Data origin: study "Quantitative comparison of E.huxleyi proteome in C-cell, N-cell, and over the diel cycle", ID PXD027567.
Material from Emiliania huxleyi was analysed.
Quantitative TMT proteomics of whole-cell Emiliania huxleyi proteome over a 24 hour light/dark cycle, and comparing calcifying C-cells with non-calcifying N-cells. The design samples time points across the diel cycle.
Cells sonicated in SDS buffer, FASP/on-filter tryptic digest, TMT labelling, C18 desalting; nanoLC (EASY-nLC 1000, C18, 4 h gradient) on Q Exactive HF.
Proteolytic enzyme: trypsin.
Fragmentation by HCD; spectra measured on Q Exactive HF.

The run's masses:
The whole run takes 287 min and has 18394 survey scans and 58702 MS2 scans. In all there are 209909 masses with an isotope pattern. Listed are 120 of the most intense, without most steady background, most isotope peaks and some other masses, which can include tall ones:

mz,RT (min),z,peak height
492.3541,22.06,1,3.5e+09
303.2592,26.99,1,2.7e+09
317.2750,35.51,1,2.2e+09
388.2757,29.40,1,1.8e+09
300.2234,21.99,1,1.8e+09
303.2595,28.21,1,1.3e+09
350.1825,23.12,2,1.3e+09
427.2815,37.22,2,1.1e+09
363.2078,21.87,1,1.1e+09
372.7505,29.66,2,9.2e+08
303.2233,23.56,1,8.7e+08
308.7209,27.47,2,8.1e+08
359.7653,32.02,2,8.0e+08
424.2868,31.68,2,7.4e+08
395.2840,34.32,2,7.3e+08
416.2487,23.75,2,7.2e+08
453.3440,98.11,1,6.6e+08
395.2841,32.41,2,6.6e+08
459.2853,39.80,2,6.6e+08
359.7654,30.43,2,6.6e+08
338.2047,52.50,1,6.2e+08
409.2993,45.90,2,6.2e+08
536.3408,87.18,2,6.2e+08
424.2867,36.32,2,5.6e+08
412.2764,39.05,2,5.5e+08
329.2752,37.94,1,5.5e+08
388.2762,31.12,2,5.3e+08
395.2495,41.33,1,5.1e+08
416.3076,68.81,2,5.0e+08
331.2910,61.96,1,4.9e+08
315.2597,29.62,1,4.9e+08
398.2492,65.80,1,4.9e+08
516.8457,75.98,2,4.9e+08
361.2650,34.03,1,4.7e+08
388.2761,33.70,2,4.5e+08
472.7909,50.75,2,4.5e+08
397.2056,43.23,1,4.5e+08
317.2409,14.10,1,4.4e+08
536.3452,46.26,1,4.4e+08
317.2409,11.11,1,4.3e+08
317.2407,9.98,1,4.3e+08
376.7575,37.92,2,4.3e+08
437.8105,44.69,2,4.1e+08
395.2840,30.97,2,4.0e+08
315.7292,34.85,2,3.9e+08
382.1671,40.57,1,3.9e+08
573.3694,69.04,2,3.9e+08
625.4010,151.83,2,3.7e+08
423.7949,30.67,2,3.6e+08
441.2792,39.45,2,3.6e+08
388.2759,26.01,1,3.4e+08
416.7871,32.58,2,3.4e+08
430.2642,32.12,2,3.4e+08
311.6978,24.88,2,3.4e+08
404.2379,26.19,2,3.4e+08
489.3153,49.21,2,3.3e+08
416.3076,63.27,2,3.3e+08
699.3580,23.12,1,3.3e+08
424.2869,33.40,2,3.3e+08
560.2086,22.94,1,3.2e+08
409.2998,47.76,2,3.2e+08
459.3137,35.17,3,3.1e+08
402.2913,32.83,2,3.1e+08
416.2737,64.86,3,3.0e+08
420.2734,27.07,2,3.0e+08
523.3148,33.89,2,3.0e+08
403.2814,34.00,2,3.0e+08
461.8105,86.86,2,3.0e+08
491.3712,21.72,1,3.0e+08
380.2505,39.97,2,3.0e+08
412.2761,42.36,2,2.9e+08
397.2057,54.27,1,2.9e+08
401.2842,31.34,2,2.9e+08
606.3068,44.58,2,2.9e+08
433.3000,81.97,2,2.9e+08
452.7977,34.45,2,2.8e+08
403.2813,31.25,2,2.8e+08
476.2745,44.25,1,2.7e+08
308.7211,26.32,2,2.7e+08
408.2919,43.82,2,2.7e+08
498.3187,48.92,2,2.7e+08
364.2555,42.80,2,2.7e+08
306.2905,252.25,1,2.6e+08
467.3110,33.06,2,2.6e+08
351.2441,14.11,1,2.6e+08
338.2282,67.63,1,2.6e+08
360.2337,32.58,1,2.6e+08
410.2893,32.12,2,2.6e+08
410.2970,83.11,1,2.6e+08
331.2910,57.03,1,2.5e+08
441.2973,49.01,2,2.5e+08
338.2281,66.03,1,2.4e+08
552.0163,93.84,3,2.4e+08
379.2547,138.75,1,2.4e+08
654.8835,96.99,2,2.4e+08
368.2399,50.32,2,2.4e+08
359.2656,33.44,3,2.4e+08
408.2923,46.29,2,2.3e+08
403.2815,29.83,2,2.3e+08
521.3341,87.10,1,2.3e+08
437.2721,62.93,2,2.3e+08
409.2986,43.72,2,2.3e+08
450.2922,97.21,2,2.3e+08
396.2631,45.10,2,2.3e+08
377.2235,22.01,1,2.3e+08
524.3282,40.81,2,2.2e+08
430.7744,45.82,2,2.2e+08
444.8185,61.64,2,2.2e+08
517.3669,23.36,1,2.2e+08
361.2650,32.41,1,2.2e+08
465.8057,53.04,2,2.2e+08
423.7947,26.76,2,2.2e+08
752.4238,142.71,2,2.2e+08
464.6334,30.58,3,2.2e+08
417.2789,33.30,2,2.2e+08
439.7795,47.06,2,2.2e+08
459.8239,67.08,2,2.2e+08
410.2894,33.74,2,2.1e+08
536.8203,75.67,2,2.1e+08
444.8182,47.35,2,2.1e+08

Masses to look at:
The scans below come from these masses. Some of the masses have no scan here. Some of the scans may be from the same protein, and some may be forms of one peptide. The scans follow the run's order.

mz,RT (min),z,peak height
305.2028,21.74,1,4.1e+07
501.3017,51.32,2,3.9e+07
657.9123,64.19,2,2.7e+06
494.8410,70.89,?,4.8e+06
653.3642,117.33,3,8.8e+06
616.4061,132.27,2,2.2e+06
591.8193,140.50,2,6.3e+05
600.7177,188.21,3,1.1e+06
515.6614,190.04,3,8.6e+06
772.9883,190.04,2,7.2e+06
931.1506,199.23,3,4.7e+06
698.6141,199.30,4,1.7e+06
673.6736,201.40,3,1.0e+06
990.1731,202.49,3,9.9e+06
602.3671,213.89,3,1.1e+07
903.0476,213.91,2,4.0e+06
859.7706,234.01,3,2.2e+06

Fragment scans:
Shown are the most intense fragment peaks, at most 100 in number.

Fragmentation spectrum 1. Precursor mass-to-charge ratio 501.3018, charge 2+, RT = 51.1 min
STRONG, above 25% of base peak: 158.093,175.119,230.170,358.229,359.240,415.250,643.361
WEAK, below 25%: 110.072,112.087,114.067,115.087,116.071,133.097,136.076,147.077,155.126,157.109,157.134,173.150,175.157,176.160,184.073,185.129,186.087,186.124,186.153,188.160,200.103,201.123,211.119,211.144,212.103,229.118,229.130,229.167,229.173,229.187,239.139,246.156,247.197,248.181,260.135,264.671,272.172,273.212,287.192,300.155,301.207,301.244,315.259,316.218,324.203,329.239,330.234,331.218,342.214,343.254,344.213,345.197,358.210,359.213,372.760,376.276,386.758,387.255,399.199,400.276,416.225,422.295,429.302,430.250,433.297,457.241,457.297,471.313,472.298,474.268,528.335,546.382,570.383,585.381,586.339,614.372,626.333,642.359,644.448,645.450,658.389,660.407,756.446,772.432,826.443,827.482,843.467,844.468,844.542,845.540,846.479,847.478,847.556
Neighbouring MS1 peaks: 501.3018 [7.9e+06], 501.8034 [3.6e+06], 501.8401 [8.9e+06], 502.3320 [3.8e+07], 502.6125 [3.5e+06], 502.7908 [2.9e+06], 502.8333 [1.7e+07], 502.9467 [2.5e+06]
Best candidate: (tmt)-NAIDLAR [favoured]
Protein: AAA+ ATPase domain-containing protein (EMIHUDRAFT_468866, R1EWL5), if the peptide is right
Ion assignments: 112.087: imm(R-NH3) | 157.109: y1-H2O | 157.134: int(AI-CO) | 158.093: y1-NH3 | 175.119: y1 | 185.129: int(AI) | 201.123: int(ID-CO) | 229.118: int(ID) | 229.130: y2-NH3 | 230.170: tag ion | 246.156: y2 | 300.155: int(AID) | 316.218: a1 | 342.214: y3-NH3 | 344.213: b1 | 359.240: y3 | 387.255: a2 | 415.250: b2 | 457.241: y4-NH3 | 474.268: y4 | 528.335: b3 | 626.333: b4-NH3 | 643.361: b4 | 658.389: y6 | 756.446: b5 | 827.482: b6

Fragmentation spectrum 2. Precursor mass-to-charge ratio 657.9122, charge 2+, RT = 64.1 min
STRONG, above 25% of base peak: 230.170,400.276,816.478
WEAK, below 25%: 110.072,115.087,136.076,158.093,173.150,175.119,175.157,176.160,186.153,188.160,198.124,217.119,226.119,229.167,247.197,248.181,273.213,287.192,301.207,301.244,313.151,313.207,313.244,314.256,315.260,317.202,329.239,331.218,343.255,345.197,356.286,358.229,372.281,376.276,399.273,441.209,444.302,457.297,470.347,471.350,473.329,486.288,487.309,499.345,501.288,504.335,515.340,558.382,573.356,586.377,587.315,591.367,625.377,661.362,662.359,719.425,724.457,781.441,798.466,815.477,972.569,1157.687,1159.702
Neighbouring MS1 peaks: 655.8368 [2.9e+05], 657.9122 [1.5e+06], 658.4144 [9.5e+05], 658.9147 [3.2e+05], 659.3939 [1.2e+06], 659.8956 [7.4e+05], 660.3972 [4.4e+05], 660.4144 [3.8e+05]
Best candidate: (tmt)-IGVPQSQK(tmt) [secure]
Protein: NADH dehydrogenase [ubiquinone] 1 alpha subcomplex subunit 13 (EHUX00137_LOCUS1857, A0A7S3RHC2)
Ion assignments: 198.124: int(PQ-CO) | 226.119: int(PQ) | 230.170: tag ion | 313.151: int(PQS) | 315.260: a1 | 343.255: b1 | 372.281: a2 | 376.276: y1 | 400.276: b2 | 441.209: int(PQSQ) | 471.350: a3 | 487.309: y2-NH3 | 499.345: b3 | 504.335: y2 | 573.356: y3-H2O | 591.367: y3 | 719.425: y4 | 724.457: b5 | 798.466: y5-H2O | 816.478: y5 | 972.569: y7

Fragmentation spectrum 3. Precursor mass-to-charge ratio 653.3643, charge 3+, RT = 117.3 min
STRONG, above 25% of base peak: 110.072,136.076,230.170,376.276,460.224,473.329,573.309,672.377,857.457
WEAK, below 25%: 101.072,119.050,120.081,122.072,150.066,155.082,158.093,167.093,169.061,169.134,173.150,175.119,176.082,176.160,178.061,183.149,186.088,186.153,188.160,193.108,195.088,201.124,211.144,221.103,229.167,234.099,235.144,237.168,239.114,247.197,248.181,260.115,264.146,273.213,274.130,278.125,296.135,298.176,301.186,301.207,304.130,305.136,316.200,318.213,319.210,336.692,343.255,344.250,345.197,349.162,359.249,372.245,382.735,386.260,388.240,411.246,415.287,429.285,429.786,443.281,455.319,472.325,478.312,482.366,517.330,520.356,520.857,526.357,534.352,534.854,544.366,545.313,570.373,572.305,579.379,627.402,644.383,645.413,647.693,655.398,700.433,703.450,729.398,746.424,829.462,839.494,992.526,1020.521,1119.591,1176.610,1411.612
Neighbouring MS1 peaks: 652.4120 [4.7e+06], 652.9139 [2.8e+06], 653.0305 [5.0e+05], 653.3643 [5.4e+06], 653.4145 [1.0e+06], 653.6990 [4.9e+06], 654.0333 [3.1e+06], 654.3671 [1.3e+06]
Best candidate: (tmt)-DDLVGQYVGHTAPK(tmt) [secure]
Protein: AAA+ ATPase domain-containing protein (EMIHUDRAFT_468866, R1EWL5)
Ion assignments: 101.072: imm(Q) | 110.072: imm(H) | 136.076: imm(Y) | 158.093: int(GQ-CO) | 167.093: int(GH-CO) | 186.088: int(GQ) | 195.088: int(GH) | 221.103: int(HT-H2O) | 230.170: tag ion | 237.168: y2(2+) | 239.114: int(HT) | 278.125: int(GHT-H2O) | 296.135: int(GHT) | 345.197: b1 | 359.249: y1-NH3 | 376.276: y1 | 382.735: y5-H2O(2+) | 411.246: y6-H2O(2+) | 455.319: y2-H2O | 460.224: b2 | 473.329: y2 | 526.357: y3-H2O | 544.366: y3 | 545.313: a3 | 573.309: b3 | 627.402: y4-H2O | 644.383: a4 | 645.413: y4 | 647.693: p-NH3(3+) | 672.377: b4 | 729.398: b5 | 829.462: a6 | 839.494: y6 | 857.457: b6 | 992.526: a7 | 1020.521: b7 | 1119.591: b8 | 1176.610: b9

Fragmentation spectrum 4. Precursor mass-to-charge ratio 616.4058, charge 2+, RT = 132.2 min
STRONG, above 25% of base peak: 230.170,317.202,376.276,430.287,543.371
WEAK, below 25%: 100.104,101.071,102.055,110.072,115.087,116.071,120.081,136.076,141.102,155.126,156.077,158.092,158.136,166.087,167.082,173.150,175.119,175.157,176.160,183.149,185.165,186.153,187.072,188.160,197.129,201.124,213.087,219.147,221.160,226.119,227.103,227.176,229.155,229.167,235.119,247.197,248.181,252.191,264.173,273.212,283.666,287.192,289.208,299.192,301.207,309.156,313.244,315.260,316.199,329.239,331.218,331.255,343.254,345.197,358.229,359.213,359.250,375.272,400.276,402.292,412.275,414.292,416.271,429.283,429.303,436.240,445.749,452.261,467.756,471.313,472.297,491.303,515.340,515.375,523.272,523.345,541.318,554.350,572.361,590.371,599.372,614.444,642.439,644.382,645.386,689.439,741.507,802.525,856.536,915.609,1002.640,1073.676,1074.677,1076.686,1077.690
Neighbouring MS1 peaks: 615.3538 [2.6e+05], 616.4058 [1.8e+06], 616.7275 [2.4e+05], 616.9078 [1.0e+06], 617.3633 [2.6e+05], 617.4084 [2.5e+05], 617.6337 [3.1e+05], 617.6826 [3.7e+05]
Best candidate: (tmt)-SLLVVDK(tmt) [secure]
Protein: AAA+ ATPase domain-containing protein (EMIHUDRAFT_468866, R1EWL5)
Ion assignments: 227.176: int(LL) | 230.170: tag ion | 289.208: a1 | 317.202: b1 | 359.250: y1-NH3 | 376.276: y1 | 402.292: a2 | 412.275: b2-H2O | 430.287: b2 | 491.303: y2 | 515.375: a3 | 543.371: b3 | 572.361: y3-H2O | 590.371: y3 | 614.444: a4 | 642.439: b4 | 689.439: y4 | 741.507: b5 | 802.525: y5 | 856.536: b6 | 915.609: y6

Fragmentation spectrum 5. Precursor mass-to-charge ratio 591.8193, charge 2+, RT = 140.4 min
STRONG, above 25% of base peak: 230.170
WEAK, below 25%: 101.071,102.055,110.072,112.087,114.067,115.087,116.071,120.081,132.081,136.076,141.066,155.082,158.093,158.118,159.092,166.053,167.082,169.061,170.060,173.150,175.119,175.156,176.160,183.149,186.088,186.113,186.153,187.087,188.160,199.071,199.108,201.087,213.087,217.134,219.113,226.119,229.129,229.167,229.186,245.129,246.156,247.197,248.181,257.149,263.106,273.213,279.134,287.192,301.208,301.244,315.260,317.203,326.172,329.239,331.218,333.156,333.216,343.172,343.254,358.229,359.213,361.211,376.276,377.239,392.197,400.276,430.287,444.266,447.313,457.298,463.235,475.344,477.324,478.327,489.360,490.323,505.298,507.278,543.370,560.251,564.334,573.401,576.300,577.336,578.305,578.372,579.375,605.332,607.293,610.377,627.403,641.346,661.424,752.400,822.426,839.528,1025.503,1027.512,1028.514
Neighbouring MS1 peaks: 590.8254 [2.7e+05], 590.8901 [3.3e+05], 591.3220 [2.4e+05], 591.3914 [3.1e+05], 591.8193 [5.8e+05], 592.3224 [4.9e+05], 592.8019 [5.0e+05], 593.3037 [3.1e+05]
Best candidate: (tmt)-MPFFANAR [uncertain]
Protein: AAA+ ATPase domain-containing protein (EMIHUDRAFT_468866, R1EWL5), if the peptide is right
Ion assignments: 112.087: imm(R-NH3) | 120.081: imm(F) | 158.093: y1-NH3 | 175.119: y1 | 229.129: y2-NH3 | 230.170: tag ion | 246.156: y2 | 333.216: a1 | 343.172: y3-NH3 | 361.211: b1 | 577.336: a3 | 578.305: y5 | 605.332: b3 | 752.400: b4 | 822.426: y7

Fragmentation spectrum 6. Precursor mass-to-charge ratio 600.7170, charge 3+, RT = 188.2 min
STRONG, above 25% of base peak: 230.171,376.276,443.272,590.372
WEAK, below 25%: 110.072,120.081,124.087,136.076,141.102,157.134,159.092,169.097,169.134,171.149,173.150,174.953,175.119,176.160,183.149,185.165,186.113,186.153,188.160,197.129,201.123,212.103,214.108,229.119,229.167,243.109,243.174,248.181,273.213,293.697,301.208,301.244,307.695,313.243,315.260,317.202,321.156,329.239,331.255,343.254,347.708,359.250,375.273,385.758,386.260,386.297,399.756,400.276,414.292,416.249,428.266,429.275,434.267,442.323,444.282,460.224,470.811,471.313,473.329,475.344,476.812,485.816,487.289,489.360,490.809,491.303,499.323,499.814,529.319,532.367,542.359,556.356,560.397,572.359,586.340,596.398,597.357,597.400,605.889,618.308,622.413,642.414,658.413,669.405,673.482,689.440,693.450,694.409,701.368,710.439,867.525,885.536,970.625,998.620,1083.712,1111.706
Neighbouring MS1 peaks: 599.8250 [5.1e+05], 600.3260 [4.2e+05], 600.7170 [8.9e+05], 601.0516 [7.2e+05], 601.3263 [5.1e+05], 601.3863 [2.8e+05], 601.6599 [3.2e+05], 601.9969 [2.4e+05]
Against scan 4, this peptide measures about 568.33 Da heavier. Shared peaks include scan 4's y1, y2, y3 and y4. Moved by the same mass: scan 4's b1 to 885.536 (b6 here), b2 to 998.620 (b7 here), b3 to 1111.706 (b8 here).
Best candidate: (tmt)-VREIASLLVVDK(tmt) [secure]
Protein: AAA+ ATPase domain-containing protein (EMIHUDRAFT_468866, R1EWL5)
Ion assignments: 230.171: tag ion | 243.174: b2(2+) | 301.244: a1 | 307.695: b3(2+) | 329.239: b1 | 359.250: y1-NH3 | 376.276: y1 | 399.756: b5(2+) | 434.267: b6-H2O(2+) | 443.272: b6(2+) | 490.809: b7-H2O(2+) | 491.303: y2 | 499.814: b7(2+) | 556.356: b8(2+) | 572.359: y3-H2O | 590.372: y3 | 597.357: b3-NH3 | 605.889: b9(2+) | 689.440: y4 | 710.439: b4-NH3 | 867.525: b6-H2O | 885.536: b6 | 970.625: a7 | 998.620: b7 | 1083.712: a8 | 1111.706: b8

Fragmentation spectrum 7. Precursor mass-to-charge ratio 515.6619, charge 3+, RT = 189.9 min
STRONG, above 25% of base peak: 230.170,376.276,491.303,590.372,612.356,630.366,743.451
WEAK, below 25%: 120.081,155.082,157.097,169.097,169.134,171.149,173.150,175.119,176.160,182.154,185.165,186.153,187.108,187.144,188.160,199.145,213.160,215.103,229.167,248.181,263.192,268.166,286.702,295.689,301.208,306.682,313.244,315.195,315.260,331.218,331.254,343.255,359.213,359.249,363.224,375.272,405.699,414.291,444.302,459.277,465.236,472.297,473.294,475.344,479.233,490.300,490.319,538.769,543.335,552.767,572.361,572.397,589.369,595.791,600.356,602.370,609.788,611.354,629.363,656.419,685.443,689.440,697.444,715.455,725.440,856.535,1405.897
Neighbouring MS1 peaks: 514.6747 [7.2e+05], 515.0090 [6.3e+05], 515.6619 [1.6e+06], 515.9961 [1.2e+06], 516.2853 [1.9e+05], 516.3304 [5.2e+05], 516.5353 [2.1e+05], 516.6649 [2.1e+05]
Against scan 6, this peptide measures about 255.17 Da lighter. The peaks in common include that scan's y1, y2, y3 and y4. Shifted by that mass: scan 6's b6 to 630.366 (b4 here), b7 to 743.451 (b5 here), b8 to 856.535 (b6 here).
Best candidate: (tmt)-EIASLLVVDK(tmt) [secure]
Protein: AAA+ ATPase domain-containing protein (EMIHUDRAFT_468866, R1EWL5)
Ion assignments: 171.149: int(VV-CO) | 185.165: int(LV-CO) | 187.108: int(VD-CO) | 199.145: int(VV) | 213.160: int(LV) | 215.103: int(VD) | 230.170: tag ion | 295.689: y3(2+) | 331.218: a1 | 359.213: b1 | 359.249: y1-NH3 | 376.276: y1 | 444.302: a2 | 472.297: b2 | 473.294: y2-H2O | 491.303: y2 | 543.335: b3 | 572.361: y3-H2O | 590.372: y3 | 602.370: a4 | 612.356: b4-H2O | 630.366: b4 | 689.440: y4 | 715.455: a5 | 725.440: b5-H2O | 743.451: b5 | 856.535: b6

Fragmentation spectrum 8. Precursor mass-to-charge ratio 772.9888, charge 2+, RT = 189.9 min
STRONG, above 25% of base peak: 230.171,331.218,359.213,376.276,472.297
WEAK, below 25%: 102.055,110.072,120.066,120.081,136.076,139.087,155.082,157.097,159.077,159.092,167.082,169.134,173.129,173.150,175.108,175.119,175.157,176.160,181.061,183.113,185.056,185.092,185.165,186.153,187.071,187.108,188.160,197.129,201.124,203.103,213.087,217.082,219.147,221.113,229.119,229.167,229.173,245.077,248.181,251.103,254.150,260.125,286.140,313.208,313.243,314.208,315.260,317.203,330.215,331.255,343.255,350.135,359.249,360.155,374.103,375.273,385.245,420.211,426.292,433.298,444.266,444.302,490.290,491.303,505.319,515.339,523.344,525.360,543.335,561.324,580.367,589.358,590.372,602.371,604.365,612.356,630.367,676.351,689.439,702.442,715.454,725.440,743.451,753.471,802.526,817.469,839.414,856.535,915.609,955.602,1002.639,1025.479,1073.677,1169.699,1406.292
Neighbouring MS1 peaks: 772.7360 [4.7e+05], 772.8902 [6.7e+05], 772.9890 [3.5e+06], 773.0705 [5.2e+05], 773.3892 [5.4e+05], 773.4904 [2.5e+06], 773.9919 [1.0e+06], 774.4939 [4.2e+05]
Same neutral mass as scan 7, at another charge and at about the same time. The peaks in common include that scan's b3, b4, b5, b6, y1, y2, y3 and y4.
Best candidate: (tmt)-EIASLLVVDK(tmt) [secure]
Protein: AAA+ ATPase domain-containing protein (EMIHUDRAFT_468866, R1EWL5)
Ion assignments: 102.055: imm(E) | 159.077: int(AS) | 173.129: int(SL-CO) | 183.113: int(SL-H2O) | 201.124: int(SL) | 230.171: tag ion | 314.208: int(SLL) | 331.218: a1 | 359.213: b1 | 359.249: y1-NH3 | 376.276: y1 | 385.245: int(IASL) | 444.302: a2 | 472.297: b2 | 491.303: y2 | 515.339: a3 | 543.335: b3 | 590.372: y3 | 602.371: a4 | 612.356: b4-H2O | 630.367: b4 | 689.439: y4 | 715.454: a5 | 725.440: b5-H2O | 743.451: b5 | 802.526: y5 | 856.535: b6 | 915.609: y6 | 955.602: b7 | 1002.639: y7 | 1073.677: y8 | 1169.699: b9

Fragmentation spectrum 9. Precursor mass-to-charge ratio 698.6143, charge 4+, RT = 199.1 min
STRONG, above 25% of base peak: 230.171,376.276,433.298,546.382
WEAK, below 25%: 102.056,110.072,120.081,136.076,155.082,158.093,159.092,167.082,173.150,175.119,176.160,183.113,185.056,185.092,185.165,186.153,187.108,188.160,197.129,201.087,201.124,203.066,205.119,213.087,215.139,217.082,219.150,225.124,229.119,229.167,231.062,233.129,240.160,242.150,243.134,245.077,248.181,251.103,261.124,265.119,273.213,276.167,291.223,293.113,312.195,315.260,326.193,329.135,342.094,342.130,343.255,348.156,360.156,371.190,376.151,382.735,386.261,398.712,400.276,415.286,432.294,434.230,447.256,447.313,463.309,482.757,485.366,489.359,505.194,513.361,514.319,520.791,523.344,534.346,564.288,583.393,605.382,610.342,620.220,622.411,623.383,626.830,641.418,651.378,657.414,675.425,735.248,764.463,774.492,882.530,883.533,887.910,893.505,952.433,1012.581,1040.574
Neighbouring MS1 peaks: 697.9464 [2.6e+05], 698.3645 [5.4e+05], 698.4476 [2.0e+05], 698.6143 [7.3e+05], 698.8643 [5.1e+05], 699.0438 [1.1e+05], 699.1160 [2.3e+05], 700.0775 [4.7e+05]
Best candidate: (tmt)-IGNHIEFPDYEDDELVEIGK(tmt) via the M+1 peak [secure]
Protein: AAA+ ATPase domain-containing protein (EMIHUDRAFT_468866, R1EWL5)
Ion assignments: 102.056: imm(E) | 110.072: imm(H) | 120.081: imm(F) | 136.076: imm(Y) | 185.092: int(PD-CO) | 201.124: int(VE-CO) | 203.066: int(DD-CO) | 213.087: int(PD) | 215.139: int(IE-CO) | 217.082: int(ED-CO) | 225.124: int(IE-H2O) | 229.119: int(VE) | 230.171: tag ion | 231.062: int(DD) | 243.134: int(IE) | 245.077: int(ED) | 265.119: int(YE-CO) | 293.113: int(YE) | 315.260: a1 | 326.193: b4(2+) | 343.255: b1 | 360.156: int(FPD) | 376.151: int(PDY) | 376.276: y1 | 382.735: b5(2+) | 400.276: b2 | 415.286: y2-H2O | 433.298: y2 | 447.256: b6(2+) | 505.194: int(PDYE) | 514.319: b3 | 520.791: b7(2+) | 546.382: y3 | 620.220: int(PDYED) | 623.383: a4 | 626.830: b9(2+) | 651.378: b4 | 657.414: y4-H2O | 675.425: y4 | 735.248: int(PDYEDD) | 764.463: b5 | 774.492: y5 | 887.910: b13(2+) | 893.505: b6 | 952.433: b14(2+) | 1012.581: a7 | 1040.574: b7

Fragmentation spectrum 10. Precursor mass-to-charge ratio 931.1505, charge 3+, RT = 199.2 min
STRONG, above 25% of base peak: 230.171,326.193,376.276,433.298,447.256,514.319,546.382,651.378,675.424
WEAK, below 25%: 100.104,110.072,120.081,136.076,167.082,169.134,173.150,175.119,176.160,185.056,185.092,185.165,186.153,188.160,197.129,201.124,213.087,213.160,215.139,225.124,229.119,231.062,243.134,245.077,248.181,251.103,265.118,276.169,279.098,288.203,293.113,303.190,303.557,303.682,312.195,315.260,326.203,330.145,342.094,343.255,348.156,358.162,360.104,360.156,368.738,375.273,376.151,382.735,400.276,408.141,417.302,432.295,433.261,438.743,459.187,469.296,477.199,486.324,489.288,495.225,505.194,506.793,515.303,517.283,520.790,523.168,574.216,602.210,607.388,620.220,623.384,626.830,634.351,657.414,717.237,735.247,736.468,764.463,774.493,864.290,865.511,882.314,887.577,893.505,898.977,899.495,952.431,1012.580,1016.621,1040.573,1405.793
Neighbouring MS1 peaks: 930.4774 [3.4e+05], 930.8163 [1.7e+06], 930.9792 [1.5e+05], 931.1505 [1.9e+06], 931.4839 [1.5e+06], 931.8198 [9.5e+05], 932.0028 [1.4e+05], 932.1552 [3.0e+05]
Best candidate: (tmt)-IGNHIEFPDYEDDELVEIGK(tmt) via the M+1 peak [secure]
Protein: AAA+ ATPase domain-containing protein (EMIHUDRAFT_468866, R1EWL5)
Ion assignments: 110.072: imm(H) | 120.081: imm(F) | 136.076: imm(Y) | 185.092: int(PD-CO) | 185.165: int(LV-CO) | 201.124: int(VE-CO) | 213.087: int(PD) | 213.160: int(LV) | 215.139: int(IE-CO) | 225.124: int(IE-H2O) | 229.119: int(VE) | 230.171: tag ion | 231.062: int(DD) | 243.134: int(IE) | 245.077: int(ED) | 251.103: int(DY-CO) | 265.118: int(YE-CO) | 279.098: int(DY) | 293.113: int(YE) | 315.260: a1 | 326.193: b4(2+) | 342.094: int(EDD-H2O) | 343.255: b1 | 358.162: int(DEL) | 360.104: int(EDD) | 360.156: int(FPD) | 376.151: int(PDY) | 376.276: y1 | 382.735: b5(2+) | 400.276: b2 | 408.141: int(DYE) | 433.298: y2 | 438.743: b6-NH3(2+) | 447.256: b6(2+) | 486.324: a3 | 505.194: int(PDYE) | 514.319: b3 | 520.790: b7(2+) | 523.168: int(DYED) | 546.382: y3 | 620.220: int(PDYED) | 623.384: a4 | 626.830: b9(2+) | 634.351: b4-NH3 | 651.378: b4 | 657.414: y4-H2O | 675.424: y4 | 735.247: int(PDYEDD) | 736.468: a5 | 764.463: b5 | 774.493: y5 | 865.511: a6 | 887.577: y6 | 893.505: b6 | 952.431: b14(2+) | 1012.580: a7 | 1016.621: y7 | 1040.573: b7

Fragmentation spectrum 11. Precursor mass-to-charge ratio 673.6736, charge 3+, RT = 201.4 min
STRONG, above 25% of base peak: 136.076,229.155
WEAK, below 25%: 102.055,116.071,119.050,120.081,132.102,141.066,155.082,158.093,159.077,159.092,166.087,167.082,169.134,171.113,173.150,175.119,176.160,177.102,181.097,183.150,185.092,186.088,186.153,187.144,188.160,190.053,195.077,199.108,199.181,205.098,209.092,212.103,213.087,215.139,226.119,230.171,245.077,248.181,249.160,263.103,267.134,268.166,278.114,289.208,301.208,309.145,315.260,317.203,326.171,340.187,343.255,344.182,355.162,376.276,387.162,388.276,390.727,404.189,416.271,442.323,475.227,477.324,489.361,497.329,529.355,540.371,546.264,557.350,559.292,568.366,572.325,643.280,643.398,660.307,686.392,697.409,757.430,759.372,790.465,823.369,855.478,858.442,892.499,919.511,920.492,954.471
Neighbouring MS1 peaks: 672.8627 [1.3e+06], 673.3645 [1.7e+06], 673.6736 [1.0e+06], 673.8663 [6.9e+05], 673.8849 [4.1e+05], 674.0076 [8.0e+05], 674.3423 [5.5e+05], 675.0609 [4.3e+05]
Best candidate: (tmt)-LVDEAYYLYNAANDR [secure]
Protein: AAA+ ATPase domain-containing protein (EMIHUDRAFT_468866, R1EWL5)
Ion assignments: 102.055: imm(E) | 136.076: imm(Y) | 158.093: y1-NH3 | 175.119: y1 | 230.171: tag ion | 315.260: a1 | 343.255: b1 | 387.162: y3-NH3 | 404.189: y3 | 442.323: b2 | 475.227: y4 | 529.355: a3 | 546.264: y5 | 557.350: b3 | 643.280: y6-NH3 | 660.307: y6 | 686.392: b4 | 757.430: b5 | 823.369: y7 | 892.499: a6 | 920.492: b6

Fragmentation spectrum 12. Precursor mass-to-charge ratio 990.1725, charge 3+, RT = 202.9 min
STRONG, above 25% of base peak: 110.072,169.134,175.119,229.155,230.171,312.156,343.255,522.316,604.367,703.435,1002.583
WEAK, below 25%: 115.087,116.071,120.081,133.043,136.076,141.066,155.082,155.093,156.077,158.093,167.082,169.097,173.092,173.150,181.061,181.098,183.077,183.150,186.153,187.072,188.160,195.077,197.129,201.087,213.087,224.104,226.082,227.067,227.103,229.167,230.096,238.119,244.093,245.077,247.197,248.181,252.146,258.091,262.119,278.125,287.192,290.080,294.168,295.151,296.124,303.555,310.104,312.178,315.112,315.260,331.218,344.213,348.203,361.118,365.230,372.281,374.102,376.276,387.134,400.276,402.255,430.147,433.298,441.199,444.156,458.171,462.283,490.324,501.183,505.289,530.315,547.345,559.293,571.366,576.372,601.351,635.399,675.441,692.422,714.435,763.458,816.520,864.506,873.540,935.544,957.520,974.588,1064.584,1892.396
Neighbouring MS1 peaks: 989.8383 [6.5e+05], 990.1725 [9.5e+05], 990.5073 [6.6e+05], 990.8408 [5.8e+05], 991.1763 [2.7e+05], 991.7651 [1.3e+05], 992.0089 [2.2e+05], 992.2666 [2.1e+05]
Best candidate: unidentified
Seems to contain ions of: (tmt)-IFNVLGEPVDEM(ox)GPC(cam)EATAGLPIHR, charge 3, m/z 989.84; its peaks: 175.119: y1 | 312.178: y2 | 490.324: b2 | 522.316: y4 | 604.367: b3 | 635.399: y5 | 692.422: y6 | 703.435: b4 | 763.458: y7 | 816.520: b5 | 864.506: y8 | 873.540: b6 | 935.544: y9 | 1002.583: b7 | 1064.584: y10

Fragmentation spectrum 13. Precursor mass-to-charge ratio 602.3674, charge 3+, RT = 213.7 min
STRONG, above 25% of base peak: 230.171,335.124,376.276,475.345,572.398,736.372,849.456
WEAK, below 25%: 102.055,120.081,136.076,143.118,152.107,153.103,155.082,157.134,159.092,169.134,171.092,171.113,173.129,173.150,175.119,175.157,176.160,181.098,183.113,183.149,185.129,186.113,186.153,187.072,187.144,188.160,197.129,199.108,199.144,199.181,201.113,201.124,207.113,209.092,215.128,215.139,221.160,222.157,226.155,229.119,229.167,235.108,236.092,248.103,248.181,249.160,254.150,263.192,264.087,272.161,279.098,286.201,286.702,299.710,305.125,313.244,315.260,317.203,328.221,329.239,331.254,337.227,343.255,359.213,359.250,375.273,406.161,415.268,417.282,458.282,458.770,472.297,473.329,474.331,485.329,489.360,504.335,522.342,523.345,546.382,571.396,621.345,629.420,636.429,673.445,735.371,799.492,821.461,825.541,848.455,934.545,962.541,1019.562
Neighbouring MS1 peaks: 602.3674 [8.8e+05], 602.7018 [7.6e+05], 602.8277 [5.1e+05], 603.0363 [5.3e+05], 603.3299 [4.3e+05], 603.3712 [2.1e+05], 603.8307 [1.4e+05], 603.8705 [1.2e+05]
Best candidate: (tmt)-LDYDLIGLTPVK(tmt) [secure]
Protein: AAA+ ATPase domain-containing protein (EMIHUDRAFT_468866, R1EWL5)
Ion assignments: 136.076: imm(Y) | 143.118: int(IG-CO) | 169.134: int(PV-CO) | 171.113: int(IG) | 181.098: int(TP-H2O) | 187.144: int(LT-CO) | 197.129: int(PV) | 199.108: int(TP) | 201.124: int(DL-CO) | 215.139: int(LT) | 229.119: int(DL) | 230.171: tag ion | 254.150: int(GLT-H2O) | 272.161: int(GLT) | 279.098: int(DY) | 286.702: y3(2+) | 315.260: a1 | 328.221: y4-H2O(2+) | 337.227: y4(2+) | 343.255: b1 | 359.250: y1-NH3 | 376.276: y1 | 458.282: b2 | 475.345: y2 | 572.398: y3 | 621.345: b3 | 673.445: y4 | 736.372: b4 | 821.461: a5 | 825.541: y6-H2O | 849.456: b5 | 934.545: a6 | 962.541: b6 | 1019.562: b7

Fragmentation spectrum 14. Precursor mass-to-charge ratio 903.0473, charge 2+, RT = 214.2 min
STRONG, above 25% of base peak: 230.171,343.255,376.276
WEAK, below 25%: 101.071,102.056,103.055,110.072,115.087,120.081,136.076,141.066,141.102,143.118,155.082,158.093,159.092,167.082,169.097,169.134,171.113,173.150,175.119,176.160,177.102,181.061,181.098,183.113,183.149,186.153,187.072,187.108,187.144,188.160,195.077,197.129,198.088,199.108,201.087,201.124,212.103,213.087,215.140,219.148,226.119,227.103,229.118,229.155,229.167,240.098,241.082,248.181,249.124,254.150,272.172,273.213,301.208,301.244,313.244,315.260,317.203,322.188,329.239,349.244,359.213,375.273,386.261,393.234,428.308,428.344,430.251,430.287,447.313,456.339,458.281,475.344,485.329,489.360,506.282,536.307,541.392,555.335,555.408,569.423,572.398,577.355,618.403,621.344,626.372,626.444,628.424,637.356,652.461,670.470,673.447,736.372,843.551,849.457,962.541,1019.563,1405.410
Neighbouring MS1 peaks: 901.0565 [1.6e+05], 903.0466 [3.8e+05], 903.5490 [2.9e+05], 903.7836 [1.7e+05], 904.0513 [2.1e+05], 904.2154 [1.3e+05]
The same neutral mass as scan 13, at another charge. Shared peaks include that scan's b4, b5, b6, b7, y1, y2, y3 and y4.
Best candidate: (tmt)-LDYDLIGLTPVK(tmt) [secure]
Protein: AAA+ ATPase domain-containing protein (EMIHUDRAFT_468866, R1EWL5)
Ion assignments: 136.076: imm(Y) | 230.171: tag ion | 315.260: a1 | 343.255: b1 | 376.276: y1 | 430.287: a2 | 458.281: b2 | 475.344: y2 | 572.398: y3 | 621.344: b3 | 673.447: y4 | 736.372: b4 | 843.551: y6 | 849.457: b5 | 962.541: b6 | 1019.563: b7

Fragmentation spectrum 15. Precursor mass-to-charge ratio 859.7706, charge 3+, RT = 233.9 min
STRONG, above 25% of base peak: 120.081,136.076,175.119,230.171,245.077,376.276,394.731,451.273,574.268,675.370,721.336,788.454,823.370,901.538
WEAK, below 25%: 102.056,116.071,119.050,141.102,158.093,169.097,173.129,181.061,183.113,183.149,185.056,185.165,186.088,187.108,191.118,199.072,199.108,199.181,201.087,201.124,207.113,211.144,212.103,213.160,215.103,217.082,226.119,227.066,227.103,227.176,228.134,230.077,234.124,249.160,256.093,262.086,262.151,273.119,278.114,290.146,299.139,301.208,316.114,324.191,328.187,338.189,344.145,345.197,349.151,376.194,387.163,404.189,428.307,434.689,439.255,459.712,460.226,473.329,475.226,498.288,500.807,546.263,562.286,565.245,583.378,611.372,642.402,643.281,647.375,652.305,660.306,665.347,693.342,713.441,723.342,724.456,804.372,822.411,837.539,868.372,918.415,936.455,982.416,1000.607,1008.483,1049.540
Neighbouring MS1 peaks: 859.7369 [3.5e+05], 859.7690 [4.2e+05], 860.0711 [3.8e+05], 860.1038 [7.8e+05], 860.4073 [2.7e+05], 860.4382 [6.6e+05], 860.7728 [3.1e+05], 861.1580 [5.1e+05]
Relative to scan 11, the neutral mass is about 558.29 Da heavier. Shared peaks include that scan's y1, y3, y4, y5, y6 and y7. Shifted by that mass: scan 11's b1 to 901.538 (b7 here), b2 to 1000.607 (b8 here).
Best candidate: (tmt)-AM(ox)GGILLVDEAYYLYNAANDR [secure]
Protein: AAA+ ATPase domain-containing protein (EMIHUDRAFT_468866, R1EWL5)
Ion assignments: 102.056: imm(E) | 136.076: imm(Y) | 158.093: y1-NH3 | 175.119: y1 | 228.134: int(GGI) | 230.171: tag ion | 262.086: int(M(ox)GG) | 273.119: y2-NH3 | 290.146: y2 | 301.208: b1 | 316.114: int(DEA) | 328.187: int(LVD) | 344.145: int(VDE) | 349.151: int(YNA) | 387.163: y3-NH3 | 404.189: y3 | 475.226: y4 | 498.288: b4-CH4SO | 546.263: y5 | 562.286: b4 | 611.372: b5-CH4SO | 643.281: y6-NH3 | 647.375: a5 | 660.306: y6 | 675.370: b5 | 724.456: b6-CH4SO | 788.454: b6 | 823.370: y7 | 837.539: b7-CH4SO | 901.538: b7 | 936.455: y8 | 1000.607: b8

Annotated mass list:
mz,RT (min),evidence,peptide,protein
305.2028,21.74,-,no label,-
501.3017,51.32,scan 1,(tmt)-NAIDLAR (uncertain),"AAA+ ATPase domain-containing protein (R1EWL5), if the peptide is right"
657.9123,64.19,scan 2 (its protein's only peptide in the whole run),(tmt)-IGVPQSQK(tmt),NADH dehydrogenase [ubiquinone] 1 alpha subcomplex subunit 13 (A0A7S3RHC2) (rests on one peptide)
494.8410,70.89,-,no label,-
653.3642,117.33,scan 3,(tmt)-DDLVGQYVGHTAPK(tmt),AAA+ ATPase domain-containing protein (R1EWL5)
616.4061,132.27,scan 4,(tmt)-SLLVVDK(tmt),AAA+ ATPase domain-containing protein (R1EWL5)
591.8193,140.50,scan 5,(tmt)-MPFFANAR (uncertain),"AAA+ ATPase domain-containing protein (R1EWL5), if the peptide is right"
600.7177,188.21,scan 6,(tmt)-VREIASLLVVDK(tmt),AAA+ ATPase domain-containing protein (R1EWL5)
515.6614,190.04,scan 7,(tmt)-EIASLLVVDK(tmt),AAA+ ATPase domain-containing protein (R1EWL5)
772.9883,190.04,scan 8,(tmt)-EIASLLVVDK(tmt),AAA+ ATPase domain-containing protein (R1EWL5)
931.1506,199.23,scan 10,(tmt)-IGNHIEFPDYEDDELVEIGK(tmt) via the M+1 peak,AAA+ ATPase domain-containing protein (R1EWL5)
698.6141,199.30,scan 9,(tmt)-IGNHIEFPDYEDDELVEIGK(tmt) via the M+1 peak,AAA+ ATPase domain-containing protein (R1EWL5)
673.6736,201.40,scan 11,(tmt)-LVDEAYYLYNAANDR,AAA+ ATPase domain-containing protein (R1EWL5)
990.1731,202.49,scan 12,no label,-
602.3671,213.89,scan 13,(tmt)-LDYDLIGLTPVK(tmt),AAA+ ATPase domain-containing protein (R1EWL5)
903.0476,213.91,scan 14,(tmt)-LDYDLIGLTPVK(tmt),AAA+ ATPase domain-containing protein (R1EWL5)
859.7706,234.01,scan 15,(tmt)-AM(ox)GGILLVDEAYYLYNAANDR,AAA+ ATPase domain-containing protein (R1EWL5)

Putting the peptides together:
- Scans 3, 4, 6, 7, 8, 9, 10, 11, 13, 14 and 15: 8 peptides of AAA+ ATPase domain-containing protein (EMIHUDRAFT_468866, R1EWL5). These scans cover residues 133-144, 147-158, 212-225, 233-253 and 311-330 of its 415 residues. Scans 1 and 5 may belong here too.